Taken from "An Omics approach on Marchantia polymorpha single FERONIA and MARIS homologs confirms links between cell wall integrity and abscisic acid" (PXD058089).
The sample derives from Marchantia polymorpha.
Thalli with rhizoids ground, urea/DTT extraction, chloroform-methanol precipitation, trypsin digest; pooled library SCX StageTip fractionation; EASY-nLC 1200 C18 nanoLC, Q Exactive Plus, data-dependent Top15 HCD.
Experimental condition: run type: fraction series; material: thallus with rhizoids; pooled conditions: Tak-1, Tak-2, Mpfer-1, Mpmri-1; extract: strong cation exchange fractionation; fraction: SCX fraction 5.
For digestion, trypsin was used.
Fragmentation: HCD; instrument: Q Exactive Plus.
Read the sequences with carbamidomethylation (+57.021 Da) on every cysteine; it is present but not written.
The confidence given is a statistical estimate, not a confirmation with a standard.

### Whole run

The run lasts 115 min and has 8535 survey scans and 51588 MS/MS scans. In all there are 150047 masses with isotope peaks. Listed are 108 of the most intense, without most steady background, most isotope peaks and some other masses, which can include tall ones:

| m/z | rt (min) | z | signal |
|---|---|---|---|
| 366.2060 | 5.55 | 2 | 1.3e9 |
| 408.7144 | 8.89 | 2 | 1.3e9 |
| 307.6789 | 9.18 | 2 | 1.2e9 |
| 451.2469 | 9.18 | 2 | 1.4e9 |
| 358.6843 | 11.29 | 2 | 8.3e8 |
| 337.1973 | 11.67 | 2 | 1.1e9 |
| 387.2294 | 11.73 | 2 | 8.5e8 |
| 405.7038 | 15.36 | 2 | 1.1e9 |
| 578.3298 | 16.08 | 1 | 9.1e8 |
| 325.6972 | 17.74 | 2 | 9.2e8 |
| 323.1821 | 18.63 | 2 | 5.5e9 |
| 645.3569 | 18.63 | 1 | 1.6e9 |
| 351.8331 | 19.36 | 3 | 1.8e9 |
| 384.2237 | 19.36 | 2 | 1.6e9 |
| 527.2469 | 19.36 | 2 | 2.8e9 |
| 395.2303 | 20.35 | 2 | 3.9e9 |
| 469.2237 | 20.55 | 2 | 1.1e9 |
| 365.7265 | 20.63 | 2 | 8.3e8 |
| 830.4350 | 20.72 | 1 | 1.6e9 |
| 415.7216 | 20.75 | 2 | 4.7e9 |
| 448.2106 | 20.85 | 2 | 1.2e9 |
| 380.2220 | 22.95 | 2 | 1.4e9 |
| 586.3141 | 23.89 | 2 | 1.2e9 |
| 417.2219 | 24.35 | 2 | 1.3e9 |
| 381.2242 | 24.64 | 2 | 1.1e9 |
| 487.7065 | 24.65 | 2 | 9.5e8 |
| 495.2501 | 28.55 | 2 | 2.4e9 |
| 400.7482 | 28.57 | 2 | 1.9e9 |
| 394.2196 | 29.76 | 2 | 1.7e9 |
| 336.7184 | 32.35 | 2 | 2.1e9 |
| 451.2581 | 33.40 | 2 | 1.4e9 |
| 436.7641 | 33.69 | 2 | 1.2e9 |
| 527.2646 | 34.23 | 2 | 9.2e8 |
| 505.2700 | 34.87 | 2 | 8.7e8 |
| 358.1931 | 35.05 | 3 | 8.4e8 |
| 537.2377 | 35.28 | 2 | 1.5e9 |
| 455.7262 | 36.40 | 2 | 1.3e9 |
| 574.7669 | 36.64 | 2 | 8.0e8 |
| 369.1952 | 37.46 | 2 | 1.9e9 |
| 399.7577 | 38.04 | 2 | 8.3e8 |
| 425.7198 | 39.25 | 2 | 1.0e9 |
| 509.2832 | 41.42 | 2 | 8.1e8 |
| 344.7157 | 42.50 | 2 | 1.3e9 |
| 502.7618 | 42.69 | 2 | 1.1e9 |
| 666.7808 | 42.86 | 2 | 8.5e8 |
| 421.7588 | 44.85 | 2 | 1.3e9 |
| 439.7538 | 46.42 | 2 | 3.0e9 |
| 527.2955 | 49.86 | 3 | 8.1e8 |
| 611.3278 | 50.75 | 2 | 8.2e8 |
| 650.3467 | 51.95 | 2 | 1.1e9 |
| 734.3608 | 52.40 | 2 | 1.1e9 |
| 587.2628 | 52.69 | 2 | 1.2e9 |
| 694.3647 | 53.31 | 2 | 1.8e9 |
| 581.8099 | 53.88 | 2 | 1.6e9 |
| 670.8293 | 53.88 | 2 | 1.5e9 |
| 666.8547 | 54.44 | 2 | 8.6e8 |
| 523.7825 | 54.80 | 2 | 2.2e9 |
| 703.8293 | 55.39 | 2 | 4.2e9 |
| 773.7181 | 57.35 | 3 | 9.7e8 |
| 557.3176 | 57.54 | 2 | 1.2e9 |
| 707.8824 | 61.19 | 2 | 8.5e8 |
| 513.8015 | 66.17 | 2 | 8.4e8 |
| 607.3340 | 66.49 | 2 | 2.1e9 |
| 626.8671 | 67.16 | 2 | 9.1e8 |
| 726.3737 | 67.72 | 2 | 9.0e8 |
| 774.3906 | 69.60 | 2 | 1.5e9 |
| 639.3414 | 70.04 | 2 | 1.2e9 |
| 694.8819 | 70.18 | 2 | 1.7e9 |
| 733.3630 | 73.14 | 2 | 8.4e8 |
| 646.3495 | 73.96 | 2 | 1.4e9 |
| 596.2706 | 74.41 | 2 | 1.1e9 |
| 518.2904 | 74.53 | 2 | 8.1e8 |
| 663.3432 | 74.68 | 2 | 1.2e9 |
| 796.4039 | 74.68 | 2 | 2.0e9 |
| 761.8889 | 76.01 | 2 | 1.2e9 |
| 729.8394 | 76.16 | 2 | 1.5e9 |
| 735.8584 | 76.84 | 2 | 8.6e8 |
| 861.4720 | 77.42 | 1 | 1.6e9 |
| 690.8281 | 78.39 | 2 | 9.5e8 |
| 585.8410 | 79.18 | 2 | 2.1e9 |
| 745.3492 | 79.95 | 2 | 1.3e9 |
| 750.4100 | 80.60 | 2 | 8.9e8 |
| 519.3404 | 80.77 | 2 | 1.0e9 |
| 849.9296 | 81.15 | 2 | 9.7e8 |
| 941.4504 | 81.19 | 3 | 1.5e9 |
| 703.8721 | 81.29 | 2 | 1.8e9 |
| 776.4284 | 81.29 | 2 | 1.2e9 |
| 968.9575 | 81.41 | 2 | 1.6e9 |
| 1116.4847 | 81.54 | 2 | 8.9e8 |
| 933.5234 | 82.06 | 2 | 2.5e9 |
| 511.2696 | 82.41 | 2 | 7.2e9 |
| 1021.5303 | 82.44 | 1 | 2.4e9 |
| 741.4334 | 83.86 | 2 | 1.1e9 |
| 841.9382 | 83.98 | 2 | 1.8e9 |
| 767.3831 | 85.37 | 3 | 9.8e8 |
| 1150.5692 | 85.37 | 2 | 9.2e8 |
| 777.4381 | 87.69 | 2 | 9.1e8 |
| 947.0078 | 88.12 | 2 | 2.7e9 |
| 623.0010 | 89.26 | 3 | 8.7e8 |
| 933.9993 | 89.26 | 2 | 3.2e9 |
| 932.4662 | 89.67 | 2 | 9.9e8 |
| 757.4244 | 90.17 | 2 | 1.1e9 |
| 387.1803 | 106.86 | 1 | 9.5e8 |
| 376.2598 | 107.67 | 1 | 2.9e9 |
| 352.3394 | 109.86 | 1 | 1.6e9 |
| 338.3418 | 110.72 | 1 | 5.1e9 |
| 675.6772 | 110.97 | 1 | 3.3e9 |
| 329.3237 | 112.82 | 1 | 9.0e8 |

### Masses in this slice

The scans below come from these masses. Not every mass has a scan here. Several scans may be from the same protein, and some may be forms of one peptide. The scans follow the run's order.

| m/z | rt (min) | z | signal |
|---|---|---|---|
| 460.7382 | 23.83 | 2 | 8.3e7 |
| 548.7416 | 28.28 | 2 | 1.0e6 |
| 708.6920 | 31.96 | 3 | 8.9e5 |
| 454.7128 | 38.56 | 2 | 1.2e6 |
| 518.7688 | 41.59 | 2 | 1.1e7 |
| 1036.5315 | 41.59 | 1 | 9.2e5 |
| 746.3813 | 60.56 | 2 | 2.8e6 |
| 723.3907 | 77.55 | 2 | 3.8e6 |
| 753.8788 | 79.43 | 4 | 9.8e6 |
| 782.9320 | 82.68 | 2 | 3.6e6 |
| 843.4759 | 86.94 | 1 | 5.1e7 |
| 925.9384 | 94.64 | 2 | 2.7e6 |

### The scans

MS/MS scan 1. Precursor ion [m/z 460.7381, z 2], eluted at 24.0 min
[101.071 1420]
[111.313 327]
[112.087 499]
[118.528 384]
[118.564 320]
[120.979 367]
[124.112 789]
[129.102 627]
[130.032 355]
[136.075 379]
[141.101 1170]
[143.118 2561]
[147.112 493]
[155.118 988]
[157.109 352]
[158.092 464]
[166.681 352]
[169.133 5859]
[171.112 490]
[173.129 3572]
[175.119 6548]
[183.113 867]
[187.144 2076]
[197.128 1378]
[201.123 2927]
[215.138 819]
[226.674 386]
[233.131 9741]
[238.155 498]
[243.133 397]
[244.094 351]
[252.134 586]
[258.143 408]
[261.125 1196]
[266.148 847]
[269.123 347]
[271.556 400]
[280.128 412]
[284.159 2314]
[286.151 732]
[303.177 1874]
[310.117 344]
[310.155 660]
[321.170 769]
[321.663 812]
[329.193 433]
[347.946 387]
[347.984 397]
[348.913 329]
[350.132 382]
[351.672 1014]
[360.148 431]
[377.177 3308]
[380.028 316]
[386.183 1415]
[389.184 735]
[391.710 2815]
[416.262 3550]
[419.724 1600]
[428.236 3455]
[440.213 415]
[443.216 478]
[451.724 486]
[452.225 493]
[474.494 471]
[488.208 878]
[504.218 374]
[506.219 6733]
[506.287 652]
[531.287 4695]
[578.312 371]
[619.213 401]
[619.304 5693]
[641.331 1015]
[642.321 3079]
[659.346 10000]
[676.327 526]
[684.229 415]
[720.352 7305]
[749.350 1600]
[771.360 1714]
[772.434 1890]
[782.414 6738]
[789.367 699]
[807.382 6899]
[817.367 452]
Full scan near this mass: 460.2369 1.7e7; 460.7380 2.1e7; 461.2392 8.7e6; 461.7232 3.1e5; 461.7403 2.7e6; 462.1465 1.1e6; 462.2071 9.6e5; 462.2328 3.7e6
Peak assignments: 112.087 is imm. R-NH3; 157.109 is y1-H2O; 158.092 is y1-NH3; 173.129 is a2; 175.119 is y1; 183.113 is b2-H2O; 201.123 is b2; 284.159 is b3-H2O; 310.155 is y5(2+); 351.672 is y6-H2O(2+); 360.148 is y3-NH3; 377.177 is y3; 452.225 is prec-NH3(2+); 488.208 is y4-H2O; 506.219 is y4; 619.304 is y5; 720.352 is y6; 789.367 is y7-H2O; 807.382 is y7
Peptide: LSTLESDR
How sure: 0.99
Lower-ranked matches: none
Protein: C2 domain-containing protein (AXG93_1112s1290, A0A176WCK5)

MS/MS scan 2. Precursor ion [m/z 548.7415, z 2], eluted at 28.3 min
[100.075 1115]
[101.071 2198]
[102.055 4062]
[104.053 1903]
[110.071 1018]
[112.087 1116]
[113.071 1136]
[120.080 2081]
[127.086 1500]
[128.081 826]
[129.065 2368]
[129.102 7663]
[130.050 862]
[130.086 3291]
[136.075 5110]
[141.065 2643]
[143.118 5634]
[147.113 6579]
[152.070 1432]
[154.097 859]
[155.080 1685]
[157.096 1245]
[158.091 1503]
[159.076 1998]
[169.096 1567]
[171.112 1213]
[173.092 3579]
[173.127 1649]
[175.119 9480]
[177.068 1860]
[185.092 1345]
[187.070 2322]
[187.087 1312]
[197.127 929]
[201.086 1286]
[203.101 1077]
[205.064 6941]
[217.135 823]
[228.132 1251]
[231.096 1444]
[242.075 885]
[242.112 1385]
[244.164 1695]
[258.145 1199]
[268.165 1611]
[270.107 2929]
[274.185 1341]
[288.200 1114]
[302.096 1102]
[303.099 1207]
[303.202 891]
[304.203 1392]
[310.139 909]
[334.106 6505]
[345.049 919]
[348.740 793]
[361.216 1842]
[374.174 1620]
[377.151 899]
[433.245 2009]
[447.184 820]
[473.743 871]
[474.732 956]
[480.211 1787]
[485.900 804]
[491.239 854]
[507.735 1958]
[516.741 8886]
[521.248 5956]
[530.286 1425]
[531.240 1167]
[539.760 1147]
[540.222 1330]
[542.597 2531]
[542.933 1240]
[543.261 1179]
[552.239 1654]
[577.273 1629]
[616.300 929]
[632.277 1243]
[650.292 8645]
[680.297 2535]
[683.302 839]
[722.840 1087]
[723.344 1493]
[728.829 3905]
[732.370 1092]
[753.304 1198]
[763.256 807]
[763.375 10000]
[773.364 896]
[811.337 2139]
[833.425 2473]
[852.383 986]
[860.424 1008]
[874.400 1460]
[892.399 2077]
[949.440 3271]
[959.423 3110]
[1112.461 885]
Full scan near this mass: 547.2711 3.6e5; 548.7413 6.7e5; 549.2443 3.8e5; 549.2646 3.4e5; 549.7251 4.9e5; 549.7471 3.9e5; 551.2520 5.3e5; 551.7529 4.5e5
Peak assignments: 102.055 is imm. E; 104.053 is imm. M; 112.087 is imm. R-NH3; 141.065 is b2-CH4SO; 158.091 is y1-NH3; 175.119 is y1; 177.068 is a2; 205.064 is b2; 270.107 is b3-CH4SO; 274.185 is y2; 334.106 is b3; 361.216 is y3; 447.184 is b4; 516.741 is prec-CH4SO(2+); 521.248 is y4; 540.222 is prec-NH3(2+); 632.277 is y5-H2O; 650.292 is y5; 763.375 is y6; 874.400 is y7-H2O; 949.440 is y8
Peptide: M[Oxidation]GELECSVR
How sure: 0.99
Lower-ranked matches: none
Protein: C2 domain-containing protein (AXG93_1112s1290, A0A176WCK5)

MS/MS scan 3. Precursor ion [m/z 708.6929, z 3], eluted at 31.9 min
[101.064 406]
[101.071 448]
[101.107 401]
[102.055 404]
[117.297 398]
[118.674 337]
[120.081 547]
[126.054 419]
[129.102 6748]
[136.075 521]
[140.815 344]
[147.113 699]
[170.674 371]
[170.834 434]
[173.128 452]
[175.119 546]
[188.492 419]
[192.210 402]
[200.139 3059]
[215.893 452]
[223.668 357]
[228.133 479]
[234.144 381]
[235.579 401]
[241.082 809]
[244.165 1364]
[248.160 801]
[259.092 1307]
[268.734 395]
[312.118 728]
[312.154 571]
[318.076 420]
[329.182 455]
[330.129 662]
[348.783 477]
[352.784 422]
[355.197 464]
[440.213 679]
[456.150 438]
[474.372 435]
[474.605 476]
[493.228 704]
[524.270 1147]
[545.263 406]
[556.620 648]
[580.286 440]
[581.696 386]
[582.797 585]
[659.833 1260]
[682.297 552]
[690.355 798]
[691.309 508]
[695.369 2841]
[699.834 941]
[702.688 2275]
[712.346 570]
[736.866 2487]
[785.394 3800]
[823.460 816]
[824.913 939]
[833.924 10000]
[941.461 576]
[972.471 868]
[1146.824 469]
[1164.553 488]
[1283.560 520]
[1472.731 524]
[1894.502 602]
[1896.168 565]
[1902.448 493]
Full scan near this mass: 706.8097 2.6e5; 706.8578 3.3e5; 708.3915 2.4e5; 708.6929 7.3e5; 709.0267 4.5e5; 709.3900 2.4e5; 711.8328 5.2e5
Peak assignments: 101.071 is imm. Q; 101.107 is imm. K; 102.055 is a1; 129.102 is y1-H2O; 147.113 is y1; 200.139 is int. AK; 241.082 is b2-H2O; 244.165 is y2; 259.092 is b2; 312.118 is b3-H2O; 329.182 is int. EAK; 330.129 is b3; 355.197 is y3-NH3; 440.213 is b4-H2O; 582.797 is y10(2+); 659.833 is y12(2+); 695.369 is y6; 702.688 is prec-H2O(3+); 736.866 is y14(2+); 785.394 is y15(2+); 823.460 is y7; 824.913 is y16-H2O(2+); 833.924 is y16(2+); 1472.731 is y14
Peptide: EEAKPPPGPGPEDKPPEQPK
How sure: 0.99
Lower-ranked matches: none
Protein: C2 domain-containing protein (AXG93_1112s1290, A0A176WCK5)

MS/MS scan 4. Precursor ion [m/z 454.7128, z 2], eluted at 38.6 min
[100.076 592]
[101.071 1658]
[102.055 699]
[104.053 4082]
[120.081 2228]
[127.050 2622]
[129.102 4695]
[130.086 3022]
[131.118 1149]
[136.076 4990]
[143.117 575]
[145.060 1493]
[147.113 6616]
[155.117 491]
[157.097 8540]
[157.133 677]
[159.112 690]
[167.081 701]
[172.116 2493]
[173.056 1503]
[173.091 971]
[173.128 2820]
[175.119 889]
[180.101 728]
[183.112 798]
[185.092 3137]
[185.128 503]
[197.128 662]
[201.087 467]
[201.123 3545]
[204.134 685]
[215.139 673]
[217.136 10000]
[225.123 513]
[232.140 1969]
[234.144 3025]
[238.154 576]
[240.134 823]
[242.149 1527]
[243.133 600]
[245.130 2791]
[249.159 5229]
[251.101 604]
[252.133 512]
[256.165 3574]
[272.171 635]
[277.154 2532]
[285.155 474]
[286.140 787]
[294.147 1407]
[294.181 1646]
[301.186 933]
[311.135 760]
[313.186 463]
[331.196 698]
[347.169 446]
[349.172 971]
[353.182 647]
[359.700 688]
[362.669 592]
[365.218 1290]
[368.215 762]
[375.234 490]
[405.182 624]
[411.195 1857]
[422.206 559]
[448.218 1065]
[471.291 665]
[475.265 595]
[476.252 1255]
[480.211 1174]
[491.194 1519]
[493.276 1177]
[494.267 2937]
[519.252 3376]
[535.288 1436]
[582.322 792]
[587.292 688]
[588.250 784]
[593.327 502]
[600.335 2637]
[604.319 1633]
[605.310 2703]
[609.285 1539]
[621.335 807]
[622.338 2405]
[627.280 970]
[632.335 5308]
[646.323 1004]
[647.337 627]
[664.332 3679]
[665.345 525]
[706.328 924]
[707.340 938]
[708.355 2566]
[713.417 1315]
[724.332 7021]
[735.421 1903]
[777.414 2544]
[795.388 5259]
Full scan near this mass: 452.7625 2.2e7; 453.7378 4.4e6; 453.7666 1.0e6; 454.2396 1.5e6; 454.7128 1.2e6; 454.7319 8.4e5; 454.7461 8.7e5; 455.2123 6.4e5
Peak assignments: 104.053 is imm. M; 120.081 is imm. F; 129.102 is y1-H2O; 130.086 is y1-NH3; 147.113 is y1; 157.097 is a2; 167.081 is b2-H2O; 185.092 is b2; 234.144 is y2; 349.172 is y3; 362.669 is y6(2+); 411.195 is y7(2+); 480.211 is y4; 491.194 is int. PFMD; 588.250 is int. PPFMD; 627.280 is y5; 706.328 is y6-H2O; 724.332 is y6
Peptide: SPPFMDSK
How sure: 0.99
Lower-ranked matches: none
Protein: C2 domain-containing protein (AXG93_1112s1290, A0A176WCK5)
Further peaks fit a co-eluting peptide: LYIATDGR/2 at m/z 454.75, with 175.119 is y1; 232.140 is y2; 277.154 is b2; 347.169 is y3; 448.218 is y4; 519.252 is y5; 632.335 is y6

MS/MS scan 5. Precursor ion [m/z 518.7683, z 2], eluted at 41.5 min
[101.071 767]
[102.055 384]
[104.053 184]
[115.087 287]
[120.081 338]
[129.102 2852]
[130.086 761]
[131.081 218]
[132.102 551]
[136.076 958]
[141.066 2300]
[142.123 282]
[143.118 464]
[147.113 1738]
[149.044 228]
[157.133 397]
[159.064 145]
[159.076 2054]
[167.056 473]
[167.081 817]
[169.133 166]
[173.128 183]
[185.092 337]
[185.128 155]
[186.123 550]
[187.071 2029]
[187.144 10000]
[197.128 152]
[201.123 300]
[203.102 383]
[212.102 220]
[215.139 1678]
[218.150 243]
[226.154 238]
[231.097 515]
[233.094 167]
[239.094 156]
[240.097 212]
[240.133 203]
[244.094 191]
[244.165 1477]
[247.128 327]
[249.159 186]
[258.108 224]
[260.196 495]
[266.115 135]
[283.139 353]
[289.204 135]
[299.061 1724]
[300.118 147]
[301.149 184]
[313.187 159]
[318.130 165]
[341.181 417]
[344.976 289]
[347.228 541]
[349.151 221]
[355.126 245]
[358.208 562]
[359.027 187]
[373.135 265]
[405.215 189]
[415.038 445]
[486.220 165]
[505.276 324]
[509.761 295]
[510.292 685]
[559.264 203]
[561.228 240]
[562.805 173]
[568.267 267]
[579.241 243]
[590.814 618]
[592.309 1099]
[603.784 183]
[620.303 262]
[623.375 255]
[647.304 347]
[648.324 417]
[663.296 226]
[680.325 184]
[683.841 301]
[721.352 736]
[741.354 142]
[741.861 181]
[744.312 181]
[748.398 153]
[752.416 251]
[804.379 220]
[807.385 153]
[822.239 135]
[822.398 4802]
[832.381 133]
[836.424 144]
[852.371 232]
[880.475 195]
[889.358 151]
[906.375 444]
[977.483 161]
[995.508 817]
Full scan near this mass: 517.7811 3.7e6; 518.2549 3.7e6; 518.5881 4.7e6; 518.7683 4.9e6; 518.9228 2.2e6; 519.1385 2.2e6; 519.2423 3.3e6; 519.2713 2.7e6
Peak assignments: 102.055 is imm. E; 120.081 is imm. F; 129.102 is y1-H2O; 130.086 is y1-NH3; 147.113 is y1; 187.144 is a2; 197.128 is b2-H2O; 203.102 is int. TE-CO; 212.102 is int. NP; 215.139 is b2; 226.154 is y2-H2O; 231.097 is int. TE; 244.165 is y2; 300.118 is int. TES-H2O; 318.130 is int. TES; 341.181 is y3-NH3; 349.151 is int. SFN; 358.208 is y3; 505.276 is y4; 509.761 is prec-H2O(2+); 592.309 is y5; 721.352 is y6; 822.398 is y7
Peptide: TITESFNPK
How sure: 0.99
Lower-ranked matches: none
Protein: C2 domain-containing protein (AXG93_1112s1290, A0A176WCK5)

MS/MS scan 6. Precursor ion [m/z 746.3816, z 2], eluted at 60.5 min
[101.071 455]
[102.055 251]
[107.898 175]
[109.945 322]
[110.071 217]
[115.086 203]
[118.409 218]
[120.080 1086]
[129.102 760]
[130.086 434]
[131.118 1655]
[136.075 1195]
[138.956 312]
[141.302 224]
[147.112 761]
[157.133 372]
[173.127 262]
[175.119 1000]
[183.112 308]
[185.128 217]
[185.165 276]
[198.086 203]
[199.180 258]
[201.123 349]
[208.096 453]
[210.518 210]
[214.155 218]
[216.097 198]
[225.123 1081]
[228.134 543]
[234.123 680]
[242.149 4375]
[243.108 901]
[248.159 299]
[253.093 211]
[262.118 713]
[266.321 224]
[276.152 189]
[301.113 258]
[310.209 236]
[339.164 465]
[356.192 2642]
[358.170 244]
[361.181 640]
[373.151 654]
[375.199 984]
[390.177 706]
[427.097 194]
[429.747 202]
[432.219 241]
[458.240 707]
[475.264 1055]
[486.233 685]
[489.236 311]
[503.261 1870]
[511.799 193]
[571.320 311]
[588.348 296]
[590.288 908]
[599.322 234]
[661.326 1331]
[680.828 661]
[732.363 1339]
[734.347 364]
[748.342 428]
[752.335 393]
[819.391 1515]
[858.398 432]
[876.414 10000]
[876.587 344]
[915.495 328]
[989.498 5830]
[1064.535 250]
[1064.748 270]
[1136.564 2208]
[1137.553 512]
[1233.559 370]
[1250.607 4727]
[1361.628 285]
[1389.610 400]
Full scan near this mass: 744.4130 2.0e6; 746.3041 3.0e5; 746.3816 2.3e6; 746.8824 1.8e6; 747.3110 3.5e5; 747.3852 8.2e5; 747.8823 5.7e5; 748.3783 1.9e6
Peak assignments: 101.071 is imm. Q; 102.055 is imm. E; 120.080 is imm. F; 175.119 is y1; 198.086 is int. GSA-H2O; 214.155 is a2; 216.097 is int. GSA; 225.123 is b2-NH3; 234.123 is int. NF-CO; 242.149 is b2; 243.108 is int. QN; 262.118 is int. NF; 339.164 is b3-NH3; 356.192 is b3; 358.170 is y7-NH3(2+); 361.181 is y3; 375.199 is int. NFL; 390.177 is int. QNF; 432.219 is int. NFLG; 475.264 is a4; 486.233 is b4-NH3; 489.236 is y4; 503.261 is b4; 590.288 is y5; 599.322 is b5-NH3; 661.326 is y6; 680.828 is y13-H2O(2+); 732.363 is y7; 819.391 is y8; 858.398 is y9-H2O; 876.414 is y9; 989.498 is y10; 1136.564 is y11; 1250.607 is y12; 1361.628 is y13-NH3
Peptide: IQNFLGSAATQGER
How sure: 0.99
Lower-ranked matches: none
Protein: C2 domain-containing protein (AXG93_1112s1290, A0A176WCK5)

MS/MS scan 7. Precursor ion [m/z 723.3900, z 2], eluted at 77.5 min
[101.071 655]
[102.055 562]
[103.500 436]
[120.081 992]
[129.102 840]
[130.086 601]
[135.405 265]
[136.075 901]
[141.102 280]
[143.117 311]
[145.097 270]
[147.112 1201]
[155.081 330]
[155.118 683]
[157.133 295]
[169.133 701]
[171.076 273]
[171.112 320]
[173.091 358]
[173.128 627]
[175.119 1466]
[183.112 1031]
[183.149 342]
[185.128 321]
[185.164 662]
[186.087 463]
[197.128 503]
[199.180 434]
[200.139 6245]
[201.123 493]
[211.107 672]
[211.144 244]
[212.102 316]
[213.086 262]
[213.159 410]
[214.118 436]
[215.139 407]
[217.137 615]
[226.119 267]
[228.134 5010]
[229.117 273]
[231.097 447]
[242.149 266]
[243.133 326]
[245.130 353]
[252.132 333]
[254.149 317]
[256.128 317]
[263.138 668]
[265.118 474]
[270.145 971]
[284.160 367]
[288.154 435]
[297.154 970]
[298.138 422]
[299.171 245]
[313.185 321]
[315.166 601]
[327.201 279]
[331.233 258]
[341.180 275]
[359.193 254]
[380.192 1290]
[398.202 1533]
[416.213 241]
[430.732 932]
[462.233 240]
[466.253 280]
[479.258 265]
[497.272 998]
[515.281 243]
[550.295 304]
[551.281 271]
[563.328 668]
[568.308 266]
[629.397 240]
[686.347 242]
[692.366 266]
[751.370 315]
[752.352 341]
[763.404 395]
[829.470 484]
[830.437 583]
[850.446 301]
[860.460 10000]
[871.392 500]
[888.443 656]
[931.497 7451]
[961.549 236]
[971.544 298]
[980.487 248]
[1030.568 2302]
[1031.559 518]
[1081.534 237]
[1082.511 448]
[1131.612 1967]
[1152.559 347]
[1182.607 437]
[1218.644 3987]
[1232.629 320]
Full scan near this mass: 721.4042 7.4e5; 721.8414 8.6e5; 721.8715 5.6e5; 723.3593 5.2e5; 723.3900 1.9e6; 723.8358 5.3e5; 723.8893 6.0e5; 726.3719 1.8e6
Peak assignments: 101.071 is imm. Q; 102.055 is imm. E; 120.081 is imm. F; 143.117 is int. VA-CO; 171.112 is int. VA; 173.128 is int. LS-CO; 175.119 is y1; 183.112 is int. LS-H2O; 200.139 is a2; 201.123 is int. LS; 211.107 is b2-NH3; 228.134 is b2; 242.149 is int. QI; 270.145 is int. STV-H2O; 288.154 is int. STV; 297.154 is b3-H2O; 298.138 is b3-NH3; 315.166 is b3; 359.193 is int. STVA; 398.202 is b4-H2O; 416.213 is b4; 430.732 is y7(2+); 466.253 is y8(2+); 497.272 is b5-H2O; 515.281 is b5; 563.328 is y4; 568.308 is b6-H2O; 686.347 is int. PAEFQI; 692.366 is y5; 763.404 is y6; 860.460 is y7; 931.497 is y8; 1030.568 is y9; 1131.612 is y10; 1218.644 is y11
Peptide: NLSTVAPAEFQIR
How sure: 0.99
Lower-ranked matches: none
Protein: C2 domain-containing protein (AXG93_1112s1290, A0A176WCK5)

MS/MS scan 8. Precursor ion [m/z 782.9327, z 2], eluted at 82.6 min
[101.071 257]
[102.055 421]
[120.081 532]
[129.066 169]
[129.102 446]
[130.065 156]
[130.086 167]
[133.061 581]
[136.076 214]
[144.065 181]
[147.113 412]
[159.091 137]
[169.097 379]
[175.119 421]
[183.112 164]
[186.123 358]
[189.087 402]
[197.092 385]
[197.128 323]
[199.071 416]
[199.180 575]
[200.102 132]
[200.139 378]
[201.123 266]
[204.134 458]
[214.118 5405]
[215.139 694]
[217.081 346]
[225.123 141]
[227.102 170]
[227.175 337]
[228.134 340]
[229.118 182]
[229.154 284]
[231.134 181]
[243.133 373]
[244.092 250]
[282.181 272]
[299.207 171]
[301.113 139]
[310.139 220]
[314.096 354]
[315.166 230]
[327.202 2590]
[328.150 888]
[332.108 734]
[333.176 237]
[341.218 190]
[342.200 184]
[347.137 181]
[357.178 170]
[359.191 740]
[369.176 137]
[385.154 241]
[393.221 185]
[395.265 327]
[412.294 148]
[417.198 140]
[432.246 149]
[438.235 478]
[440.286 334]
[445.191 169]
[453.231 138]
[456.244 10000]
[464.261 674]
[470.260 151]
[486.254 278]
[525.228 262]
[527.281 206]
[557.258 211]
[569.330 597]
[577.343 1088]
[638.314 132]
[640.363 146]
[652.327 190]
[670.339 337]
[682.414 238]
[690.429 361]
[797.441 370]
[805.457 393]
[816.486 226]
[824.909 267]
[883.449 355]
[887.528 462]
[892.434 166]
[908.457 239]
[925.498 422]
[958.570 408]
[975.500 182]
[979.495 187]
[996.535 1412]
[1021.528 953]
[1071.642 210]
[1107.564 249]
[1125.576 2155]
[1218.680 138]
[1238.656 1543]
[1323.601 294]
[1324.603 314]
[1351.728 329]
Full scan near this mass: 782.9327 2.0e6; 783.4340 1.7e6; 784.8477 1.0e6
Peak assignments: 101.071 is imm. Q; 102.055 is imm. E; 129.102 is y1-H2O; 130.086 is y1-NH3; 147.113 is y1; 186.123 is a2; 197.092 is b2-NH3; 199.180 is int. II-CO; 200.102 is int. AQ; 200.139 is int. NI-CO; 201.123 is int. DL-CO; 214.118 is b2; 215.139 is int. IE-CO; 225.123 is int. IE-H2O; 227.175 is int. II; 228.134 is int. NI; 229.118 is int. DL; 243.133 is int. IE; 244.092 is int. QD; 299.207 is a3; 310.139 is int. PPD; 327.202 is b3; 341.218 is int. NII; 342.200 is int. DLL; 357.178 is int. QDL; 359.191 is y3; 412.294 is a4; 438.235 is y4-H2O; 440.286 is b4; 456.244 is y4; 470.260 is int. NIIE; 569.330 is b5; 640.363 is b6; 682.414 is y6; 797.441 is y7; 883.449 is b8; 925.498 is y8; 996.535 is b9; 1107.564 is y10-H2O; 1125.576 is y10; 1238.656 is y11
Peptide: VNIIEAQDLLPPDK
How sure: 0.99
Lower-ranked matches: none
Protein: C2 domain-containing protein (AXG93_1112s1290, A0A176WCK5)

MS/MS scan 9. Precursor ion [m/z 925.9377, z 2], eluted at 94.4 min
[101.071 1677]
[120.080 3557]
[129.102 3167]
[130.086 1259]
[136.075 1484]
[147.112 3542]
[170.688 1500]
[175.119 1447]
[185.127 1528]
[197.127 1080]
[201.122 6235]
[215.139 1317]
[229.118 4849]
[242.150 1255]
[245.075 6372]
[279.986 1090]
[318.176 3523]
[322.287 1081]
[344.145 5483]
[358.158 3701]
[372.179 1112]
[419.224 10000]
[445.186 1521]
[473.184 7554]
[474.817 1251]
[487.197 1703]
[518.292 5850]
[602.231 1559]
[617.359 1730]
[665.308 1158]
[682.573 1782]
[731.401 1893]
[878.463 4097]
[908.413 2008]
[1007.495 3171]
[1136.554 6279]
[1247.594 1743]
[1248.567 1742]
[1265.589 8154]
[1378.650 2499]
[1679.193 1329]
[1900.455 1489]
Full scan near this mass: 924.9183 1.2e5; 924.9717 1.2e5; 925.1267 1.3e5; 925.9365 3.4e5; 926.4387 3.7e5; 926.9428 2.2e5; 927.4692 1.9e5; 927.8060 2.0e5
Peak assignments: 120.080 is imm. F; 129.102 is y1-H2O; 130.086 is y1-NH3; 147.112 is y1; 201.122 is a2; 229.118 is b2; 245.075 is int. DE; 318.176 is y3; 344.145 is b3; 358.158 is int. LDE; 419.224 is y4; 473.184 is b4; 518.292 is y5; 617.359 is y6; 731.401 is y7; 878.463 is y8; 1136.554 is y10; 1247.594 is y11-H2O; 1248.567 is y11-NH3; 1265.589 is y11
Peptide: DLDELEEEFNVVTGNK
How sure: 0.99
Lower-ranked matches: none
Protein: C2 domain-containing protein (AXG93_1112s1290, A0A176WCK5)

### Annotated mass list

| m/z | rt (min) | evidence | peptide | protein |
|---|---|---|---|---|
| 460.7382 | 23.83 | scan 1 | LSTLESDR | C2 domain-containing protein (A0A176WCK5) |
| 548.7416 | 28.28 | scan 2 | M[Oxidation]GELECSVR | C2 domain-containing protein (A0A176WCK5) |
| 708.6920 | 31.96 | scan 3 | EEAKPPPGPGPEDKPPEQPK | C2 domain-containing protein (A0A176WCK5) |
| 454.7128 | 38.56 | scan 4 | SPPFMDSK | C2 domain-containing protein (A0A176WCK5) |
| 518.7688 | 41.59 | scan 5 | TITESFNPK | C2 domain-containing protein (A0A176WCK5) |
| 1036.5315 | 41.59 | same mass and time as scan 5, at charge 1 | TITESFNPK | C2 domain-containing protein (A0A176WCK5) |
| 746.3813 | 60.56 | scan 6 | IQNFLGSAATQGER | C2 domain-containing protein (A0A176WCK5) |
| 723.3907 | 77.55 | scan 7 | NLSTVAPAEFQIR | C2 domain-containing protein (A0A176WCK5) |
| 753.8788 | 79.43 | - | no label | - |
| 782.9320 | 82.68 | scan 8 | VNIIEAQDLLPPDK | C2 domain-containing protein (A0A176WCK5) |
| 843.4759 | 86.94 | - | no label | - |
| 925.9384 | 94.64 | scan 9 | DLDELEEEFNVVTGNK | C2 domain-containing protein (A0A176WCK5) |

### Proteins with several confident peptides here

- Scans 1, 2, 3, 4, 5, 6, 7, 8 and 9: 9 peptides of C2 domain-containing protein (AXG93_1112s1290, A0A176WCK5). These scans cover residues 151-183, 369-382, 563-571, 620-627, 646-654, 801-808, 819-834 and 853-866 of its 1123 residues.